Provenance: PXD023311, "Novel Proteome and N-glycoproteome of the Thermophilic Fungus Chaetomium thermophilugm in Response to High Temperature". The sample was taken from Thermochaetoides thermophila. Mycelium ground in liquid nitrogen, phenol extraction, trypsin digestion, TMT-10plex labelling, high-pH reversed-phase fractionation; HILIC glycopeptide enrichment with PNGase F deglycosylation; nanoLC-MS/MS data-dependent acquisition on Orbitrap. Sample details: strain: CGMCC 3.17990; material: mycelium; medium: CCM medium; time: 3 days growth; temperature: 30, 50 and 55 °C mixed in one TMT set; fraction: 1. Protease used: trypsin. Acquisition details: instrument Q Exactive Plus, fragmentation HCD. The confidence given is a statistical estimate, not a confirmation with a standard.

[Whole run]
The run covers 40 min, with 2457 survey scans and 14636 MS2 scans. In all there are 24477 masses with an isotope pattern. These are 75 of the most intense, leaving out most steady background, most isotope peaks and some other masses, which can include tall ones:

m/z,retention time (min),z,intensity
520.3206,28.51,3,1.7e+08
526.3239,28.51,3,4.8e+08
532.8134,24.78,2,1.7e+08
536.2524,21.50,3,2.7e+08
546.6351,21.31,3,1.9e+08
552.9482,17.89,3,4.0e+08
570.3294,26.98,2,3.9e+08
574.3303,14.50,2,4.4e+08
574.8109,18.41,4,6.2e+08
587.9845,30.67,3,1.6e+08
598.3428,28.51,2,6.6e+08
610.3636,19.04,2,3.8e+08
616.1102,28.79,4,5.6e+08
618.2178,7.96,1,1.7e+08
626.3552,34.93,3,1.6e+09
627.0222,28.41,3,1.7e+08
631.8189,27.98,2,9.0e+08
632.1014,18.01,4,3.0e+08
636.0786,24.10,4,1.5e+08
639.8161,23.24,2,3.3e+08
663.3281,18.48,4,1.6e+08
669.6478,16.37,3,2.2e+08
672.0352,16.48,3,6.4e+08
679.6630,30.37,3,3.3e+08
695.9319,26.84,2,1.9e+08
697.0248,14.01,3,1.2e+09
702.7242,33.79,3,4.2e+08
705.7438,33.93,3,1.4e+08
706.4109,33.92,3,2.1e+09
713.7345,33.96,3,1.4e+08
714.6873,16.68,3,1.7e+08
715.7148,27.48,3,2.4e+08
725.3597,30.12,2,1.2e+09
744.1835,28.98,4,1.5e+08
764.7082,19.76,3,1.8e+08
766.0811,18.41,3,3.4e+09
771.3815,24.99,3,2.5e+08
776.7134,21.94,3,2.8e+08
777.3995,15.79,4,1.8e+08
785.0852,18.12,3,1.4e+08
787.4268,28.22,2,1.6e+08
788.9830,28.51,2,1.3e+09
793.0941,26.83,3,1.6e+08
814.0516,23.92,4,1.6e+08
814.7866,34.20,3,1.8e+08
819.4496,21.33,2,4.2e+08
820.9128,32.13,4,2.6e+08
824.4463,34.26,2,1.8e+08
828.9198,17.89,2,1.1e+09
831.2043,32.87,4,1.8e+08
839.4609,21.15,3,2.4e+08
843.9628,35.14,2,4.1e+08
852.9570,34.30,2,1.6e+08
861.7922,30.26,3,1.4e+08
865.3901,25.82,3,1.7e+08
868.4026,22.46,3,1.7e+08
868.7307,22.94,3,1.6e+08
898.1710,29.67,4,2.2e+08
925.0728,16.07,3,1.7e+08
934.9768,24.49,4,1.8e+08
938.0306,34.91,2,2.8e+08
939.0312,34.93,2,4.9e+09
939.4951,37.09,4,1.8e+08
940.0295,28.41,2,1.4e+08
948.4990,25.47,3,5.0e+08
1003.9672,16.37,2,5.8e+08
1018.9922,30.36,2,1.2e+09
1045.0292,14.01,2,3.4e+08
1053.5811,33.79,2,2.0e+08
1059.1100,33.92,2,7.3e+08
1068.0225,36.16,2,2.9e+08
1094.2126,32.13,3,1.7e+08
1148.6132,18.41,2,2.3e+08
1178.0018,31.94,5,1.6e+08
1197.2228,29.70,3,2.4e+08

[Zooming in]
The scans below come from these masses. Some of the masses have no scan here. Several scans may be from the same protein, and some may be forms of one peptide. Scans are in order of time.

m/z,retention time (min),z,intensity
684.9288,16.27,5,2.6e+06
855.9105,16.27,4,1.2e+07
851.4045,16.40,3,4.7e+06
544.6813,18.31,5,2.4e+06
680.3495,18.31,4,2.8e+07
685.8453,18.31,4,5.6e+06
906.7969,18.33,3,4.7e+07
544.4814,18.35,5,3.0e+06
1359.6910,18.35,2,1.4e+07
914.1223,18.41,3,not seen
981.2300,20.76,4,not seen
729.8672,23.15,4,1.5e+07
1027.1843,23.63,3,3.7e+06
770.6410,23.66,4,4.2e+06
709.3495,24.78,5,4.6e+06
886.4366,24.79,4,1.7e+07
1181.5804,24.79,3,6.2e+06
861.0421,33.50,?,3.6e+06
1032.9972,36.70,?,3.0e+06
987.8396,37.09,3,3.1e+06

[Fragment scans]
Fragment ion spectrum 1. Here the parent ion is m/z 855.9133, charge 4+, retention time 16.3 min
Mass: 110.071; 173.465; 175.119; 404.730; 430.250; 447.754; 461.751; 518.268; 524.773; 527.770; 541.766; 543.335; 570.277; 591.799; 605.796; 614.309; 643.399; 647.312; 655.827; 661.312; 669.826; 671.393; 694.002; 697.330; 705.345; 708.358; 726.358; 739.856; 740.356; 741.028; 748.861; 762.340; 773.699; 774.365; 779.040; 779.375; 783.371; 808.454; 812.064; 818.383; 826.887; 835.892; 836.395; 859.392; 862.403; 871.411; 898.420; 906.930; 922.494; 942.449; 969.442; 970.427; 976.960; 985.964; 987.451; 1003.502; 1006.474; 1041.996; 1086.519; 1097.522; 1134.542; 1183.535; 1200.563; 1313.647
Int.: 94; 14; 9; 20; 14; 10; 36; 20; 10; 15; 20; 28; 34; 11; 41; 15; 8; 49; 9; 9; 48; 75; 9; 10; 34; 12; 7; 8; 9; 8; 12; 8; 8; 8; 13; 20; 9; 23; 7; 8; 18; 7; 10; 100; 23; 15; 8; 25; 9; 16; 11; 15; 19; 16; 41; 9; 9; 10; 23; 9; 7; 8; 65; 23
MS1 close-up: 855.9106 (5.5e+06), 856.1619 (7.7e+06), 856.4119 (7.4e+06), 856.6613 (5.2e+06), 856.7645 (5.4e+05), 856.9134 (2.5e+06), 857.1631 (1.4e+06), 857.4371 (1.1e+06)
What each peak is: y1+ at 175.119, y5+ at 518.268, y6+ at 647.312, y7+ at 762.340, y8+ at 859.392, y9+ at 987.451, y10+ at 1086.519, y11+ at 1200.563, y12+ at 1313.647, y20++ at 1006.474, y21++ at 1041.996, b2+ at 430.250, b3+ at 543.335, b4+ at 671.393, b5+ at 808.454, b5++ at 404.730, b6+ at 922.494, b6++ at 461.751, b7++ at 541.766, b8++ at 570.277, b9++ at 605.796, b10++ at 669.826, b11++ at 705.345, b12++ at 748.861, b14++ at 835.892, b15++ at 871.411, b16++ at 906.930, b17++ at 942.449, b18++ at 985.964, b20+++ at 741.028, b21+++ at 779.040, b22+++ at 812.064, y9-H2O+ at 969.442, y9-NH3+ at 970.427, y11-NH3+ at 1183.535, b10-NH3++ at 661.312, b12-H2O++ at 739.856, b13-H2O++ at 783.371, b14-H2O++ at 826.887, b15-H2O++ at 862.403, b16-NH3++ at 898.420, b18-H2O++ at 976.960, a4+ at 643.399, imm H at 110.071, b12-H2O++ 13C at 740.356, b21+++ 13C at 779.375, b14++ 13C at 836.395
Ranking:
1) (+229.16)-EALQHNC(+57.02)GAQASSSAAASHINVQPDEGATNR, probability 99%

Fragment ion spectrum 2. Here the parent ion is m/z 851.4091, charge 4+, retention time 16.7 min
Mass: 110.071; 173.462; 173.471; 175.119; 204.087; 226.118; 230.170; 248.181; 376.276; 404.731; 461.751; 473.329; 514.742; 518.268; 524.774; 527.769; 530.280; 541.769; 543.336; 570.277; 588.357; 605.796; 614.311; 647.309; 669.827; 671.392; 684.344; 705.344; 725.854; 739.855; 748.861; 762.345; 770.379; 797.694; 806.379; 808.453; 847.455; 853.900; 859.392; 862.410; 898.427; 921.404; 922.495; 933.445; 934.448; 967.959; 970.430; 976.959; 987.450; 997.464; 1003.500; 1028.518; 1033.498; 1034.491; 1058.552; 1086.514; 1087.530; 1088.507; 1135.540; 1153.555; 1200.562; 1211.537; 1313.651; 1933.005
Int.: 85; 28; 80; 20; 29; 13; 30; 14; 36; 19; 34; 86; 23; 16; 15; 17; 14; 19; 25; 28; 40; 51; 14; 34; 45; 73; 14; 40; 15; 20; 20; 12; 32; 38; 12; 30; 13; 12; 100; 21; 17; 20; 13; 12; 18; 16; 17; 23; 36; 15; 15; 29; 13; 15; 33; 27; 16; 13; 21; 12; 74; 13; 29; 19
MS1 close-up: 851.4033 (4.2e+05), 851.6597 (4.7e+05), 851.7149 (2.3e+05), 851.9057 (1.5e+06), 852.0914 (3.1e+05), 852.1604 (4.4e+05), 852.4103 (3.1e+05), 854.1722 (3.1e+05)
What each peak is: y1+ at 175.119, y5+ at 518.268, y6+ at 647.309, y7+ at 762.345, y8+ at 859.392, y9+ at 987.450, y10+ at 1086.514, y11+ at 1200.562, y12+ at 1313.651, y13++ at 725.854, y20++ at 997.464, b3+ at 543.336, b4+ at 671.392, b5+ at 808.453, b5++ at 404.731, b6+ at 922.495, b6++ at 461.751, b7++ at 541.769, b8++ at 570.277, b9++ at 605.796, b10++ at 669.827, b11++ at 705.344, b12++ at 739.855, b15++ at 862.410, b17++ at 933.445, b18++ at 976.959, y9-NH3+ at 970.430, y22-NH3++ at 1088.507, b15-NH3++ at 853.900, b18-H2O++ at 967.959, int. QP at 226.118, imm H at 110.071, whole tag at 230.170
Ranking:
1) (+229.16)-EALQHNC(+57.02)GAQAS(-18.01)SSAAASHINVQPDEGATNR, probability 30%
2) (+229.16)-EALQHNC(+57.02)GAQASS(-18.01)SAAASHINVQPDEGATNR, probability 30%
3) (+229.16)-EALQHNC(+57.02)GAQASSS(-18.01)AAASHINVQPDEGATNR, probability 30%
The fragments leave the site open.

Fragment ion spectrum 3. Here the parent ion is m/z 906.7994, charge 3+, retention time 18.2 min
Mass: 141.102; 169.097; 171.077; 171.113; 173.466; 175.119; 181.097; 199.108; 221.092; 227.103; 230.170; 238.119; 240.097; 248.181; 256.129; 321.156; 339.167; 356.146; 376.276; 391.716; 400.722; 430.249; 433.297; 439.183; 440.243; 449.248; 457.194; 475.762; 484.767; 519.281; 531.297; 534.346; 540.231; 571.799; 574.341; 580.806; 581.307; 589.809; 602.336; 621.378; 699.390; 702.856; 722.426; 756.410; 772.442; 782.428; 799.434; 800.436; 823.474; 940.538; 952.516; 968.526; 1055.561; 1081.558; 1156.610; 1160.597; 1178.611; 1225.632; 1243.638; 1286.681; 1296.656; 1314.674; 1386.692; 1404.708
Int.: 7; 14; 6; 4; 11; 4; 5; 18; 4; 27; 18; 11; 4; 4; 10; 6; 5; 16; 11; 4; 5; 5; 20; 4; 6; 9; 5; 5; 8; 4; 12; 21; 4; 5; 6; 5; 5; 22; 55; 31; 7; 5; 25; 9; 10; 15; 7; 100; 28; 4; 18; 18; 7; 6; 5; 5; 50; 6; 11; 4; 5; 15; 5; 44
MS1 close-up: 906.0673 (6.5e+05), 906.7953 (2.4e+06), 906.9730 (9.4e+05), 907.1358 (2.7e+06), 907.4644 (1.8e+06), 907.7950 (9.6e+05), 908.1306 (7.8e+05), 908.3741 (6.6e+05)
What each peak is: y1+ at 376.276, y2+ at 433.297, y3+ at 534.346, y4+ at 621.378, y5+ at 722.426, y6+ at 823.474, y7+ at 952.516, y8+ at 1081.558, y9+ at 1178.611, y9++ at 589.809, y11+ at 1404.708, y11++ at 702.856, b2+ at 430.249, b3+ at 531.297, b4+ at 602.336, b5+ at 699.390, b6+ at 800.436, b8+ at 968.526, b9+ at 1055.561, b10+ at 1156.610, b11+ at 1243.638, b12+ at 1314.674, y9-H2O+ at 1160.597, y9-H2O++ at 580.806, y11-H2O+ at 1386.692, b6-H2O+ at 782.428, b11-H2O+ at 1225.632, b12-H2O+ at 1296.656, a4+ at 574.341, a6+ at 772.442, a8+ at 940.538, a12+ at 1286.681, int. AP-CO at 141.102, int. AP at 169.097, int. PT-CO at 171.113, int. PT-H2O at 181.097, int. PT at 199.108, int. PE at 227.103, int. PAS-H2O at 238.119, int. PAS at 256.129, int. EPE at 356.146, int. PEET at 457.194, whole tag at 230.170, y9-H2O++ 13C at 581.307
Ranking:
1) (+229.16)-AETAPTPASTSAPEPEETTSTGK(+229.16), probability 99%

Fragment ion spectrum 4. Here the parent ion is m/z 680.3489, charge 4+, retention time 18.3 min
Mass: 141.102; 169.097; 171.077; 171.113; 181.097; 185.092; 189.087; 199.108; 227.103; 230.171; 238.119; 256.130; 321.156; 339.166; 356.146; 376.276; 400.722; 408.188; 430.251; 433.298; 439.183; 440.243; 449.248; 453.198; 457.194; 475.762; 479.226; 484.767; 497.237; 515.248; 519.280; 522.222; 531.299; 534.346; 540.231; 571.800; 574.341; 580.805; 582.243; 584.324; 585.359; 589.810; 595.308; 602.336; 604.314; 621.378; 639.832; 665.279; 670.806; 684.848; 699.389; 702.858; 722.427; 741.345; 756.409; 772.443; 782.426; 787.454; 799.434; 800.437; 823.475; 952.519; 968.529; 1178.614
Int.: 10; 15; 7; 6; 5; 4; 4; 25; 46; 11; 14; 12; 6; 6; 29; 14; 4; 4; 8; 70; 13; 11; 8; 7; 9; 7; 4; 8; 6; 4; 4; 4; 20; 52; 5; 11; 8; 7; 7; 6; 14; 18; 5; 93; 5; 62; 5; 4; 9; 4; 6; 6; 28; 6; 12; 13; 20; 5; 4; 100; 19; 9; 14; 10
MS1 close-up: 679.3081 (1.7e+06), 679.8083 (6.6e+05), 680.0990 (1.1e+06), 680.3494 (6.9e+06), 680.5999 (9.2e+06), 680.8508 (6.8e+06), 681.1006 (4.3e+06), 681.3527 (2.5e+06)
The same neutral mass as scan 3, in a different charge state and at about the same time. Shared peaks include scan 3's y3+, y4+, y5+, y6+, y7+, y9+, y9++ and y11++.
What each peak is: y1+ at 376.276, y2+ at 433.298, y3+ at 534.346, y4+ at 621.378, y5+ at 722.427, y6+ at 823.475, y7+ at 952.519, y9+ at 1178.614, y9++ at 589.810, y11++ at 702.858, b2+ at 430.251, b3+ at 531.299, b4+ at 602.336, b5+ at 699.389, b6+ at 800.437, b8+ at 968.529, y9-H2O++ at 580.805, b4-H2O+ at 584.324, b6-H2O+ at 782.426, a4+ at 574.341, a6+ at 772.443, int. AP-CO at 141.102, int. AP at 169.097, int. ST-H2O at 171.077, int. PT-CO at 171.113, int. PT-H2O at 181.097, int. ST at 189.087, int. PT at 199.108, int. PE at 227.103, int. PAS-H2O at 238.119, int. PAS at 256.130, int. EPE at 356.146, int. PEPE at 453.198, int. PEET at 457.194, int. PASTSA at 515.248, int. PEPEE at 582.243, whole tag at 230.171
Ranking:
1) (+229.16)-AETAPTPASTSAPEPEETTSTGK(+229.16), probability 99%

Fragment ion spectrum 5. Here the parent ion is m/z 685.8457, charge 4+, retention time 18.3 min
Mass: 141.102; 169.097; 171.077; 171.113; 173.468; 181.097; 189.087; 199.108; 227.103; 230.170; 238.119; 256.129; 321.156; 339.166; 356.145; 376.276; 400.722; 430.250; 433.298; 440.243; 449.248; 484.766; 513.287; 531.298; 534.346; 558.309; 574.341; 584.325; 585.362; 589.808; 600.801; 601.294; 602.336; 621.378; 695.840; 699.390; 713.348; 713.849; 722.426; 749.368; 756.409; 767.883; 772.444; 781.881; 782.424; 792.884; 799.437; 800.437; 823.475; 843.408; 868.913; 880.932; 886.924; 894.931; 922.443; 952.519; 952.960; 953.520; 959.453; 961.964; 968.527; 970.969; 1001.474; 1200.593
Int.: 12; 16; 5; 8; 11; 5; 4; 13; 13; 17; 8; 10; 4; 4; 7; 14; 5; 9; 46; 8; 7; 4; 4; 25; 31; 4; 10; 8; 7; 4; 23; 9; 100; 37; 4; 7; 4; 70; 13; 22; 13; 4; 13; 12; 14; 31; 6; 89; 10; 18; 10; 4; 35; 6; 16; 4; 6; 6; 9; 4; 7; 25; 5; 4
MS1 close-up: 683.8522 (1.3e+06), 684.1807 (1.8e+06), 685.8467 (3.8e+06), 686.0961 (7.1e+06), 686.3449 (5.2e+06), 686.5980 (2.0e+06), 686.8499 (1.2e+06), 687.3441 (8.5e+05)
Against scan 3, this peptide measures about 21.98 Da heavier. Recurring here: that scan's y1+, y2+, y3+, y4+, y5+, y6+, y7+ and y9++. Shifted by that mass, divided by the ion's charge: scan 3's y11++ to 713.849.
What each peak is: y1+ at 376.276, y2+ at 433.298, y3+ at 534.346, y4+ at 621.378, y5+ at 722.426, y6+ at 823.475, y7+ at 952.519, y9++ at 589.808, y11++ at 713.849, y12++ at 749.368, y13++ at 792.884, y14++ at 843.408, y15++ at 886.924, y16++ at 922.443, y17++ at 970.969, b2+ at 430.250, b3+ at 531.298, b4+ at 602.336, b5+ at 699.390, b6+ at 800.437, b8+ at 968.527, y17-H2O++ at 961.964, b3-H2O+ at 513.287, b4-H2O+ at 584.325, b6-H2O+ at 782.424, a4+ at 574.341, a6+ at 772.444, int. AP-CO at 141.102, int. AP at 169.097, int. ST-H2O at 171.077, int. PT-CO at 171.113, int. PT-H2O at 181.097, int. ST at 189.087, int. PT at 199.108, int. PE at 227.103, int. PAS-H2O at 238.119, int. PAS at 256.129, int. PEE at 356.145, whole tag at 230.170
Ranking:
1) (+229.16)-AETAPTPASTSAPEPEETTSTGK(+229.16) plus a sodium ion in place of a proton (+21.982 Da), site not determined, probability 90%

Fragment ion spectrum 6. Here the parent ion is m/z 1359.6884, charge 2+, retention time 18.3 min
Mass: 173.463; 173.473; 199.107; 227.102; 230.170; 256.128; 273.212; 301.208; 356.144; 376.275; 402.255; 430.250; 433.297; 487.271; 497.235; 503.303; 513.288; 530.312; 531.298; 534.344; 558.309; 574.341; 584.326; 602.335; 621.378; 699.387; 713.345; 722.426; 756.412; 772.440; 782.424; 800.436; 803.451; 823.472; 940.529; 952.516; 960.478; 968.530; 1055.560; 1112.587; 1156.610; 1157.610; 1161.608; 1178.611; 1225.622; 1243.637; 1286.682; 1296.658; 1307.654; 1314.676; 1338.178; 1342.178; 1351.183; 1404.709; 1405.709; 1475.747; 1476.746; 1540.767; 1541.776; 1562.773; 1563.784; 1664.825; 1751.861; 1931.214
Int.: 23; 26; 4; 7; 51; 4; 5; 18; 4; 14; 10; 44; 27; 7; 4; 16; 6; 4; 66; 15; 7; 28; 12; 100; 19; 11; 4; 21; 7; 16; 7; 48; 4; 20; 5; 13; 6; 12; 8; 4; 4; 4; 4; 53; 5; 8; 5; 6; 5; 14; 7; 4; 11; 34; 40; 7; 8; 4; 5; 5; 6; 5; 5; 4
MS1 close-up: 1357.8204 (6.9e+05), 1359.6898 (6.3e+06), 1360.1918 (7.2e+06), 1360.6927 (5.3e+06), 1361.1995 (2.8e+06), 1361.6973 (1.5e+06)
Same neutral mass as scan 4, at another charge and at about the same time. The peaks in common include that scan's y1+, y2+, y3+, y4+, y5+, y6+, y7+ and y9+.
What each peak is: y1+ at 376.275, y2+ at 433.297, y3+ at 534.344, y4+ at 621.378, y5+ at 722.426, y6+ at 823.472, y7+ at 952.516, y9+ at 1178.611, y10+ at 1307.654, y11+ at 1404.709, y12+ at 1475.747, y13+ at 1562.773, b1+ at 301.208, b2+ at 430.250, b3+ at 531.298, b4+ at 602.335, b5+ at 699.387, b6+ at 800.436, b8+ at 968.530, b9+ at 1055.560, b10+ at 1156.610, b11+ at 1243.637, b12+ at 1314.676, b14+ at 1540.767, b3-H2O+ at 513.288, b4-H2O+ at 584.326, b6-H2O+ at 782.424, b11-H2O+ at 1225.622, b12-H2O+ at 1296.658, a1+ at 273.212, a2+ at 402.255, a3+ at 503.303, a4+ at 574.341, a6+ at 772.440, a8+ at 940.529, a12+ at 1286.682, parent-NH3++ at 1351.183, int. PT at 199.107, int. PE at 227.102, int. PAS at 256.128, int. EPE at 356.144, whole tag at 230.170, b10+ 13C at 1157.610, y11+ 13C at 1405.709, y12+ 13C at 1476.746, b14+ 13C at 1541.776, y13+ 13C at 1563.784
Ranking:
1) (+229.16)-AETAPTPASTSAPEPEETTSTGK(+229.16), probability 99%

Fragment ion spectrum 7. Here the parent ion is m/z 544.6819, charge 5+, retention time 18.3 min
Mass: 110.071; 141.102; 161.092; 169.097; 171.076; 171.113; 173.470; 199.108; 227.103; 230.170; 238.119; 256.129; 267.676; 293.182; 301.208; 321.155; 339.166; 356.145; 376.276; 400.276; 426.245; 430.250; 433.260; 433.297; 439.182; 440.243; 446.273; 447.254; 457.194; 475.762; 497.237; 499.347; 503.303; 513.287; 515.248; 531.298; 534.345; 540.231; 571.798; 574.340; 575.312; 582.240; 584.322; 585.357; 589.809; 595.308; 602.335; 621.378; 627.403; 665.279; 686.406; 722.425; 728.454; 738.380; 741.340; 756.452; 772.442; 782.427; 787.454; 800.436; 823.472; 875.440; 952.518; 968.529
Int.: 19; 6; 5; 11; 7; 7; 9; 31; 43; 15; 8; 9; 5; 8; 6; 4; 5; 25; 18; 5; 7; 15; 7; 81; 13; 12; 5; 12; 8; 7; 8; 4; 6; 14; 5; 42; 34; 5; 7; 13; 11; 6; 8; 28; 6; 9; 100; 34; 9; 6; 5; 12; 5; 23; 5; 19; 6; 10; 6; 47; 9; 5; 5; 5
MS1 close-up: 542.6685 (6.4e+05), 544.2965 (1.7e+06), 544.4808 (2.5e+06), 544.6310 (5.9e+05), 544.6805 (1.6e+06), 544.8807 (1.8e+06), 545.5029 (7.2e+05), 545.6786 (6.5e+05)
What each peak is: y1+ at 376.276, y2+ at 433.297, y3+ at 534.345, y3++ at 267.676, y4+ at 621.378, y5+ at 722.425, y6+ at 823.472, y7+ at 952.518, y9++ at 589.809, y12++ at 738.380, b1+ at 301.208, b2+ at 430.250, b3+ at 531.298, b4+ at 602.335, b6+ at 800.436, b8+ at 968.529, b3-H2O+ at 513.287, b4-H2O+ at 584.322, b6-H2O+ at 782.427, a3+ at 503.303, a4+ at 574.340, a6+ at 772.442, int. AP-CO at 141.102, int. AP at 169.097, int. PT-CO at 171.113, int. PT at 199.108, int. PE at 227.103, int. PAS-H2O at 238.119, int. PAS at 256.129, int. EPE at 356.145, int. PEET at 457.194, int. PASTSA at 515.248, int. PEPEE at 582.240, whole tag at 230.170
Ranking:
1) (+229.16)-AETAPTPASTSAPEPEETTSTGK(+229.16) as its M+1 isotope, probability 99%

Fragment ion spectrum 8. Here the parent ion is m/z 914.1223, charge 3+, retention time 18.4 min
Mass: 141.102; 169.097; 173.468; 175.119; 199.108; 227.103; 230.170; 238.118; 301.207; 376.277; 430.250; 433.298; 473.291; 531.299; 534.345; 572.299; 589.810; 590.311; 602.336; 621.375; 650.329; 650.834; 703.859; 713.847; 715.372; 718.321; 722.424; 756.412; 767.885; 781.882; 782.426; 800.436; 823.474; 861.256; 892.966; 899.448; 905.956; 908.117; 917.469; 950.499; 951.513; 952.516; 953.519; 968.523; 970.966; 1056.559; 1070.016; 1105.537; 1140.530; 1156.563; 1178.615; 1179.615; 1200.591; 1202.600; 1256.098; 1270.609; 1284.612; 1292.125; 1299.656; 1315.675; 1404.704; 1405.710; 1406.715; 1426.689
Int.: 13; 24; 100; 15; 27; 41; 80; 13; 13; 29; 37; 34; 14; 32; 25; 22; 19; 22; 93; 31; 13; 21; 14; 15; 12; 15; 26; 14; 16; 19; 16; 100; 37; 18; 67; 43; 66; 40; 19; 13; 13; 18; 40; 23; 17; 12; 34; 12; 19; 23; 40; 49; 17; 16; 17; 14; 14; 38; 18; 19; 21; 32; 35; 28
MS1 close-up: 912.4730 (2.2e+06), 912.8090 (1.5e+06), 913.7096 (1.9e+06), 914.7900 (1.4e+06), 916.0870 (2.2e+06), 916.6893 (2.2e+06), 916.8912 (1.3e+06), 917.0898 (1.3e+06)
Same neutral mass as scan 5, in a different charge state and at about the same time. Shared peaks include that scan's y3+, y4+, y5+, y6+, y7+, y9++, y11++ and y17++.
What each peak is: y1+ at 376.277, y2+ at 433.298, y3+ at 534.345, y4+ at 621.375, y5+ at 722.424, y6+ at 823.474, y7+ at 952.516, y9+ at 1178.615, y9++ at 589.810, y11+ at 1426.689, y11++ at 713.847, y17++ at 970.966, y19++ at 1070.016, y20++ at 1105.537, b1+ at 301.207, b2+ at 430.250, b3+ at 531.299, b4+ at 602.336, b6+ at 800.436, b8+ at 968.523, b6-H2O+ at 782.426, parent-H2O+++ at 908.117, whole tag at 230.170, y9++ 13C at 590.311, y9+ 13C at 1179.615
Ranking:
1) (+229.16)-AETAPTPASTSAPEPEETTSTGK(+229.16) + a sodium ion in place of a proton (+21.982 Da) (site open), probability 90%

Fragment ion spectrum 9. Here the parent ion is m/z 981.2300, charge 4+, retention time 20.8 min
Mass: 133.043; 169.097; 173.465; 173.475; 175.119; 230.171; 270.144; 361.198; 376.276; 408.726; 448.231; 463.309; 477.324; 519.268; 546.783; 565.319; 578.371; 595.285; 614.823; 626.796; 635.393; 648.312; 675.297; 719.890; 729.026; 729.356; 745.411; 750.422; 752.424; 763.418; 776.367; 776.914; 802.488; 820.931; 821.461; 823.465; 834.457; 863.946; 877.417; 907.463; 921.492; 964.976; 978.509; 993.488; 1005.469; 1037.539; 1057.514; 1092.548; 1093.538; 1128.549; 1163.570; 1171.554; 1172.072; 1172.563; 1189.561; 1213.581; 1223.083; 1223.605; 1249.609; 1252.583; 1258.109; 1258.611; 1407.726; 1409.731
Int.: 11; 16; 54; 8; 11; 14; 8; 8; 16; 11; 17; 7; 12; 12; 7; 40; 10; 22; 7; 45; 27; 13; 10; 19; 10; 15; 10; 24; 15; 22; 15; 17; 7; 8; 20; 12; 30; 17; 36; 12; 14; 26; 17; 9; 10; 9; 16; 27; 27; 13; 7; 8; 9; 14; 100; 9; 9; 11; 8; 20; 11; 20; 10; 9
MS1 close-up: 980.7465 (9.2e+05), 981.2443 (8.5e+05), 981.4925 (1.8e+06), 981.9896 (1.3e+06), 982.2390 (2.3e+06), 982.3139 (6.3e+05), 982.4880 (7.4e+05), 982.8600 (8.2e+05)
What each peak is: y1+ at 376.276, y2+ at 477.324, y3+ at 578.371, y4+ at 635.393, y5+ at 750.422, y6+ at 821.461, y8+ at 1037.539, y8++ at 519.268, y12+ at 1407.726, b8++ at 614.823, b10++ at 719.890, b11++ at 776.914, b13++ at 863.946, b14++ at 907.463, b15++ at 964.976, b16++ at 993.488, b17++ at 1057.514, b19++ at 1128.549, b20++ at 1172.072, b22++ at 1258.109, b21-H2O++ at 1213.581, b22-NH3++ at 1249.609, int. TAP at 270.144, whole tag at 230.171, b20++ 13C at 1172.563, b22++ 13C at 1258.611
Ranking:
1) (+229.16)-DQEVEIREPINSSSN(+0.98)GQAASTAPATTSEAN(+0.98)GTTK(+229.16), probability 98%

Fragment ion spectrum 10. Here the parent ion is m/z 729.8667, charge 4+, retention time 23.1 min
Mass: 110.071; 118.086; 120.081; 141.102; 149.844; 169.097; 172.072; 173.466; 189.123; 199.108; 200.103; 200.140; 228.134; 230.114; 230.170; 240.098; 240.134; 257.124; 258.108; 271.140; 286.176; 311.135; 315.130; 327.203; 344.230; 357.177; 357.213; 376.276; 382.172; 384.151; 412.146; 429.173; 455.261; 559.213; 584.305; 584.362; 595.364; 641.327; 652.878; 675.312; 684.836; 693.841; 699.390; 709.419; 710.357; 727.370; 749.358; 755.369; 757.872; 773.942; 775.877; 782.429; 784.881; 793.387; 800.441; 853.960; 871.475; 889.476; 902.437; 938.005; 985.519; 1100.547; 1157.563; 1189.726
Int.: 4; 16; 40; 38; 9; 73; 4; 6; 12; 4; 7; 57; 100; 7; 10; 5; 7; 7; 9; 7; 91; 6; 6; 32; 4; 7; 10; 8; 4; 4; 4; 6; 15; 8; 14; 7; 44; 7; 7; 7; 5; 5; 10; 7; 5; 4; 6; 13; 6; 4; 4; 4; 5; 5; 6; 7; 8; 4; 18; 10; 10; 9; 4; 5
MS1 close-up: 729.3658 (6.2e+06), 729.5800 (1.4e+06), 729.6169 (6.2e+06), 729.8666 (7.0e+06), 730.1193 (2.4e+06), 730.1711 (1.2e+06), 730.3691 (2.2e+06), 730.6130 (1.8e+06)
What each peak is: y1+ at 376.276, y6+ at 1189.726, y6++ at 595.364, y7++ at 652.878, y8++ at 709.419, y9++ at 773.942, y10++ at 853.960, y11++ at 889.476, y12++ at 938.005, whole tag at 230.170
Ranking:
1) (+42.01)-ATPTAQSGNATPAC(+57.02)ELDPEETK(+229.16)K(+229.16), probability 90%

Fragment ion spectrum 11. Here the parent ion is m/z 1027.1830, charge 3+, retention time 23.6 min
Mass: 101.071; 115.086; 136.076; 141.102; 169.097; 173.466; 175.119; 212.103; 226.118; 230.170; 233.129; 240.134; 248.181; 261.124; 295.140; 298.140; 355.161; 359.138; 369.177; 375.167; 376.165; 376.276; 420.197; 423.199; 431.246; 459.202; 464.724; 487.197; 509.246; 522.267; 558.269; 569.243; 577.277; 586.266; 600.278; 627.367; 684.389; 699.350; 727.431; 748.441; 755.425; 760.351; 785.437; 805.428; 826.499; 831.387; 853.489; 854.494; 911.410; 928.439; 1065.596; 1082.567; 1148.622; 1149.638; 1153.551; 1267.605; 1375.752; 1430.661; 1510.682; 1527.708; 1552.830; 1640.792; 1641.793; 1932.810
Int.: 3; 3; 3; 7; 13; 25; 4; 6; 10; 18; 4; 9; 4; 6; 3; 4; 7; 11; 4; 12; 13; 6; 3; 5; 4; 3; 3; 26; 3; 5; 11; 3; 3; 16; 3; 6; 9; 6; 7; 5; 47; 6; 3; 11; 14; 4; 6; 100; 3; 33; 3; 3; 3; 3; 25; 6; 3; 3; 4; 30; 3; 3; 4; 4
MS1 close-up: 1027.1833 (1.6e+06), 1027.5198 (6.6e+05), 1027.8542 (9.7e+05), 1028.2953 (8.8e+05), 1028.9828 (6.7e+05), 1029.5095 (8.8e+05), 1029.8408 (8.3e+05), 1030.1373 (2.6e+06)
What each peak is: y1+ at 175.119, y4+ at 509.246, y7+ at 760.351, y8+ at 831.387, y9+ at 928.439, y9++ at 464.724, y11+ at 1153.551, y11++ at 577.277, y12+ at 1267.605, y13+ at 1430.661, y14+ at 1527.708, y15+ at 1640.792, b3+ at 431.246, b5+ at 627.367, b6+ at 684.389, b7+ at 755.425, b8+ at 854.494, b11+ at 1065.596, b15+ at 1552.830, y9-NH3+ at 911.410, y14-NH3+ at 1510.682, b12-CH4SO+ at 1148.622, b14-CH4SO+ at 1375.752, a7+ at 727.431, a8+ at 826.499, int. PA-CO at 141.102, int. PA at 169.097, int. NP at 212.103, int. PQ at 226.118, int. PY-CO at 233.129, int. PY at 261.124, int. PGGM(+15.99) at 359.138, int. M(+15.99)QV at 375.167, int. PAGGH at 420.197, int. PGGM(+15.99)Q at 487.197, int. PGGM(+15.99)QV at 586.266, int. PYNPQ at 600.278, imm Q at 101.071, imm Y at 136.076, whole tag at 230.170, y15+ 13C at 1641.793
Ranking:
1) (+229.16)-SGGPVGAVPGGM(+15.99)QVIPYNPQPAGGHYGNR, probability 99%

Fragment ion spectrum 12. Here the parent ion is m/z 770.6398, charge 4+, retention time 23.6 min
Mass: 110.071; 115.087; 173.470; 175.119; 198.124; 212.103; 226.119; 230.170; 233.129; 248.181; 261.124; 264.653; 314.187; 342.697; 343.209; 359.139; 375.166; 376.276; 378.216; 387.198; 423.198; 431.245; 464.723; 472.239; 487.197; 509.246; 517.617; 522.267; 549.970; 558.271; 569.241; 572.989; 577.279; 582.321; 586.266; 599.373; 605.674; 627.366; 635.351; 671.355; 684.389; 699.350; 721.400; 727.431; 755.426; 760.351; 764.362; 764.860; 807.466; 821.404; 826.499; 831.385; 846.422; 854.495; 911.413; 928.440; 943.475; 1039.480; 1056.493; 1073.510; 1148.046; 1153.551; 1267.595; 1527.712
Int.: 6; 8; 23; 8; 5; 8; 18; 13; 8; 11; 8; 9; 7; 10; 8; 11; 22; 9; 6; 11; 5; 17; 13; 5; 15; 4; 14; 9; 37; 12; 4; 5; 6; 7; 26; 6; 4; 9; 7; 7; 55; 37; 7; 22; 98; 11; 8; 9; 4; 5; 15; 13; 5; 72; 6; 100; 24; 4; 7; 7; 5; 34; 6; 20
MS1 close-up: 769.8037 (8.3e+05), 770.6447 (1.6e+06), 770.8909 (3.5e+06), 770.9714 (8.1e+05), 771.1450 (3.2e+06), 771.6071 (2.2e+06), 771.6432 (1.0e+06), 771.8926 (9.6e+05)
The same neutral mass as scan 11, in a different charge state and at about the same time. Shared peaks include that scan's y7+, y8+, y9+, y9++, y11+, y11++, y12+ and y14+.
What each peak is: y1+ at 175.119, y4+ at 509.246, y7+ at 760.351, y8+ at 831.385, y9+ at 928.440, y9++ at 464.723, y10+ at 1056.493, y11+ at 1153.551, y11++ at 577.279, y12+ at 1267.595, y12+++ at 423.198, y14+ at 1527.712, y14++ at 764.362, b3+ at 431.245, b5+ at 627.366, b6+ at 684.389, b7+ at 755.426, b8+ at 854.495, y9-NH3+ at 911.413, y10-NH3+ at 1039.480, a5+ at 599.373, a7+ at 727.431, a8+ at 826.499, int. PQ-CO at 198.124, int. NP at 212.103, int. PQ at 226.119, int. PY-CO at 233.129, int. PY at 261.124, int. PGGM(+15.99) at 359.139, int. PYN at 375.166, int. PGGM(+15.99)Q at 487.197, int. PGGM(+15.99)QV at 586.266, imm H at 110.071, whole tag at 230.170, y14++ 13C at 764.860
Ranking:
1) (+229.16)-SGGPVGAVPGGM(+15.99)QVIPYNPQPAGGHYGNR, probability 98%

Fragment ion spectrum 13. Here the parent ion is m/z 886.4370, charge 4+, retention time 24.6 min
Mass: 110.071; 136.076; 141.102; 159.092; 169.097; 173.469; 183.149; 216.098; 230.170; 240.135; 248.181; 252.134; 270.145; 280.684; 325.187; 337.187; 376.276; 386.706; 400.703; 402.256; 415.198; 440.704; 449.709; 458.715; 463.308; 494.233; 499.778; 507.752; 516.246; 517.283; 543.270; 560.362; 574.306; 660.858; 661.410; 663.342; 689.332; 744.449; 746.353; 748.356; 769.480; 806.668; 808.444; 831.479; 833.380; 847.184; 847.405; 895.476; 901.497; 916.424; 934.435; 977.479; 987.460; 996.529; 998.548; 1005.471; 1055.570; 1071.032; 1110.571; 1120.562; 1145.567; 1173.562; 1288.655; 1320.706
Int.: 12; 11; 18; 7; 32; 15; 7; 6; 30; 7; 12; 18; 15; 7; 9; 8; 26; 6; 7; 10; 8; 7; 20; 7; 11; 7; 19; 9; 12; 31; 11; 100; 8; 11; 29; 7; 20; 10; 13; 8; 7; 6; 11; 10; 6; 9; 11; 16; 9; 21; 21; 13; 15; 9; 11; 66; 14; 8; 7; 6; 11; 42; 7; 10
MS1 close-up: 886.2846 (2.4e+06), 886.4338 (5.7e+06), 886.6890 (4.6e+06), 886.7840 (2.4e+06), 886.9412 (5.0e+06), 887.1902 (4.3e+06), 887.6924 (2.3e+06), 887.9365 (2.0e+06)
What each peak is: y1+ at 376.276, y2+ at 463.308, y3+ at 560.362, y3++ at 280.684, y4+ at 661.410, y5+ at 808.444, y6+ at 895.476, y7+ at 996.529, y8+ at 1110.571, y10+ at 1320.706, y10++ at 660.858, b2+ at 402.256, b3+ at 517.283, b4+ at 574.306, b5+ at 689.332, b6+ at 746.353, b7+ at 847.405, b8+ at 934.435, b9+ at 1005.471, b11+ at 1173.562, y5-CH4SO+ at 744.449, y6-CH4SO+ at 831.479, b8-H2O+ at 916.424, b9-H2O+ at 987.460, a9+ at 977.479, a11+ at 1145.567, int. AP-CO at 141.102, int. AP at 169.097, int. NT at 216.098, int. APA at 240.135, int. PAT-H2O at 252.134, int. PAT at 270.145, int. PLN at 325.187, int. APAP at 337.187, imm Y at 136.076, whole tag at 230.170
Ranking:
1) (+229.16)-TAN(+0.98)GN(+0.98)GTSAPAPATYTVDSNTPLNTSM(+15.99)TPSK(+229.16), probability 98%

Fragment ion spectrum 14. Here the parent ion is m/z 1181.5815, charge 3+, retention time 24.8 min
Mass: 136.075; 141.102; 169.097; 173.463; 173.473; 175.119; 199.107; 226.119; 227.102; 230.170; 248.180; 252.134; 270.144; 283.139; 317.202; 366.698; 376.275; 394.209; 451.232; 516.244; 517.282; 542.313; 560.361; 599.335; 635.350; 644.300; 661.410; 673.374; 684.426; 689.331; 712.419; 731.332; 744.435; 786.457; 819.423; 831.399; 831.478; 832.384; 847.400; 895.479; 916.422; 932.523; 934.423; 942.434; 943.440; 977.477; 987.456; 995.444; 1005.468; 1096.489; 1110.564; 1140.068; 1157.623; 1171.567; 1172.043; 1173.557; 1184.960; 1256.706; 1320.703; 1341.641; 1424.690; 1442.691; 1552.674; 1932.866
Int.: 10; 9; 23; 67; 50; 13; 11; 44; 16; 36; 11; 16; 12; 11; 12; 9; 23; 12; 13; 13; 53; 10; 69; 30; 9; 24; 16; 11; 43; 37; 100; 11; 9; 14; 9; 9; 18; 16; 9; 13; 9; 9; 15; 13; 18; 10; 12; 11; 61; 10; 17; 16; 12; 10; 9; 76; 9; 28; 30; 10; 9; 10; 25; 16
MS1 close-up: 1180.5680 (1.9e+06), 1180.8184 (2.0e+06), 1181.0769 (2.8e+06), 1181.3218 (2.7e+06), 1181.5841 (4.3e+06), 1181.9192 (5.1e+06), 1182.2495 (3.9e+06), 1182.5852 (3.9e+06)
Same neutral mass as scan 13, in a different charge state and at about the same time. Shared peaks include that scan's b9+, b11+, y1+, y3+, y4+, y6+, y8+ and y10+.
What each peak is: y1+ at 376.275, y3+ at 560.361, y4+ at 661.410, y6+ at 895.479, y8+ at 1110.564, y10+ at 1320.703, b3+ at 517.282, b5+ at 689.331, b7+ at 847.400, b8+ at 934.423, b9+ at 1005.468, b11+ at 1173.557, b13+ at 1341.641, b14+ at 1442.691, y6-CH4SO+ at 831.478, y7-CH4SO+ at 932.523, y10-CH4SO+ at 1256.706, b8-H2O+ at 916.422, b9-H2O+ at 987.456, b14-H2O+ at 1424.690, a9+ at 977.477, int. PAT-H2O at 252.134, int. PAT at 270.144, imm Y at 136.075, whole tag at 230.170
Ranking:
1) (+229.16)-TAN(+0.98)GN(+0.98)GTSAPAPATYTVDSNTPLNTSM(+15.99)TPSK(+229.16), probability 85%
2) something unlisted, probability 15%

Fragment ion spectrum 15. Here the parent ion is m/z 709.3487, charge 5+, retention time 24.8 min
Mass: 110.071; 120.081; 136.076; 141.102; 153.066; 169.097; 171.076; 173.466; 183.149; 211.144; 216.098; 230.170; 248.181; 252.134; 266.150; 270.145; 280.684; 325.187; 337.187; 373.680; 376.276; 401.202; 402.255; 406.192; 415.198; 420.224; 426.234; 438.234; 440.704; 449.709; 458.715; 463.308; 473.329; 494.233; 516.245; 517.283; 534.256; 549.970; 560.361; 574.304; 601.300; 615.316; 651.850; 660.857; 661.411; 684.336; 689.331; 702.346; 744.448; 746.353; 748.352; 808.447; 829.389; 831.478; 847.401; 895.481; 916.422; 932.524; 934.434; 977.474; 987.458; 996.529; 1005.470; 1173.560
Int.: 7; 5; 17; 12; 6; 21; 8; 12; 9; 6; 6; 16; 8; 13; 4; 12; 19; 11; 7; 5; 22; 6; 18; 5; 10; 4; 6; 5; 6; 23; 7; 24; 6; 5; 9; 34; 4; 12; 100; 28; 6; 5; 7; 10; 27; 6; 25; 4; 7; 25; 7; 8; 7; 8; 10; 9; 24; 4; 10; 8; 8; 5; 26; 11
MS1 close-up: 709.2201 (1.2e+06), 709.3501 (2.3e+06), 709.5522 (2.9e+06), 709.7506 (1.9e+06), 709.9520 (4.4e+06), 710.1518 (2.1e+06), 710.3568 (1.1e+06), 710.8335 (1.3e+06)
The same neutral mass as scan 13, in a different charge state and at about the same time. Recurring here: that scan's y2+, y3+, y3++, y4+, y5+, y6+, y7+ and y10++.
What each peak is: y1+ at 376.276, y2+ at 463.308, y3+ at 560.361, y3++ at 280.684, y4+ at 661.411, y5+ at 808.447, y6+ at 895.481, y7+ at 996.529, y10++ at 660.857, b2+ at 402.255, b3+ at 517.283, b4+ at 574.304, b5+ at 689.331, b6+ at 746.353, b7+ at 847.401, b8+ at 934.434, b9+ at 1005.470, b11+ at 1173.560, y5-CH4SO+ at 744.448, y6-CH4SO+ at 831.478, y7-CH4SO+ at 932.524, y10-H2O++ at 651.850, b7-H2O+ at 829.389, b8-H2O+ at 916.422, b9-H2O+ at 987.458, a9+ at 977.474, int. AP-CO at 141.102, int. AP at 169.097, int. PL-CO at 183.149, int. PL at 211.144, int. NT at 216.098, int. PAT-H2O at 252.134, int. PAP at 266.150, int. PAT at 270.145, int. PLN at 325.187, int. APAP at 337.187, int. NTPL at 426.234, int. PAPAT at 438.234, int. PATYT at 534.256, int. PAPATY at 601.300, imm Y at 136.076, whole tag at 230.170
Ranking:
1) (+229.16)-TAN(+0.98)GN(+0.98)GTSAPAPATYTVDSNTPLNTSM(+15.99)TPSK(+229.16), probability 98%

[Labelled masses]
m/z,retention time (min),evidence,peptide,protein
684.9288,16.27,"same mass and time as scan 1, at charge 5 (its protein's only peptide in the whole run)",(+229.16)-EALQHNC(+57.02)GAQASSSAAASHINVQPDEGATNR,Uncharacterized protein (G0SDF0) (rests on one peptide)
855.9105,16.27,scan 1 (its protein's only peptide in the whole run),(+229.16)-EALQHNC(+57.02)GAQASSSAAASHINVQPDEGATNR,Uncharacterized protein (G0SDF0) (rests on one peptide)
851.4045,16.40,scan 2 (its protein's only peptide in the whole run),(+229.16)-EALQHNC(+57.02)GAQAS(-18.01)SSAAASHINVQPDEGATNR (site uncertain),Uncharacterized protein (G0SDF0) (rests on one peptide)
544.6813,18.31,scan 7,(+229.16)-AETAPTPASTSAPEPEETTSTGK(+229.16) as its M+1 isotope,CTHT_0032020
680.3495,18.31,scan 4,(+229.16)-AETAPTPASTSAPEPEETTSTGK(+229.16),CTHT_0032020
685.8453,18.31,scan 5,(+229.16)-AETAPTPASTSAPEPEETTSTGK(+229.16) with a sodium ion in place of a proton (+21.982 Da) (unlocalised),CTHT_0032020
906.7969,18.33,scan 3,(+229.16)-AETAPTPASTSAPEPEETTSTGK(+229.16),CTHT_0032020
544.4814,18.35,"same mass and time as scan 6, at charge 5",(+229.16)-AETAPTPASTSAPEPEETTSTGK(+229.16),CTHT_0032020
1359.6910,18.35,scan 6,(+229.16)-AETAPTPASTSAPEPEETTSTGK(+229.16),CTHT_0032020
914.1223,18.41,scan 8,(+229.16)-AETAPTPASTSAPEPEETTSTGK(+229.16) + a sodium ion in place of a proton (+21.982 Da) (site open),CTHT_0032020
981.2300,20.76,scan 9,(+229.16)-DQEVEIREPINSSSN(+0.98)GQAASTAPATTSEAN(+0.98)GTTK(+229.16),Putative pab1-binding protein (G0SF74)
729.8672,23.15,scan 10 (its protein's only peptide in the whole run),(+42.01)-ATPTAQSGNATPAC(+57.02)ELDPEETK(+229.16)K(+229.16),Tetratricopeptide SHNi-TPR domain-containing protein (G0SE53) (rests on one peptide)
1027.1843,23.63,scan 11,(+229.16)-SGGPVGAVPGGM(+15.99)QVIPYNPQPAGGHYGNR,Putative pab1-binding protein (G0SF74)
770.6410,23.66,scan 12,(+229.16)-SGGPVGAVPGGM(+15.99)QVIPYNPQPAGGHYGNR,Putative pab1-binding protein (G0SF74)
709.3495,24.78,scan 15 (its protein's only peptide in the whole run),(+229.16)-TAN(+0.98)GN(+0.98)GTSAPAPATYTVDSNTPLNTSM(+15.99)TPSK(+229.16),Arginase (G0SB67) (rests on one peptide)
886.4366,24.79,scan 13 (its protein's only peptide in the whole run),(+229.16)-TAN(+0.98)GN(+0.98)GTSAPAPATYTVDSNTPLNTSM(+15.99)TPSK(+229.16),Arginase (G0SB67) (rests on one peptide)
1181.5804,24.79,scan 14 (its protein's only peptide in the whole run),(+229.16)-TAN(+0.98)GN(+0.98)GTSAPAPATYTVDSNTPLNTSM(+15.99)TPSK(+229.16),Arginase (G0SB67) (rests on one peptide)
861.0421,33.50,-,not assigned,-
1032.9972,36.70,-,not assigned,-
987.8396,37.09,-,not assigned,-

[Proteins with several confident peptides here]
- Scans 9, 11 and 12: 2 peptides of Putative pab1-binding protein (CTHT_0061050, G0SF74, Chaetomium thermophilum). These scans cover residues 40-73 and 296-324 of its 484 residues.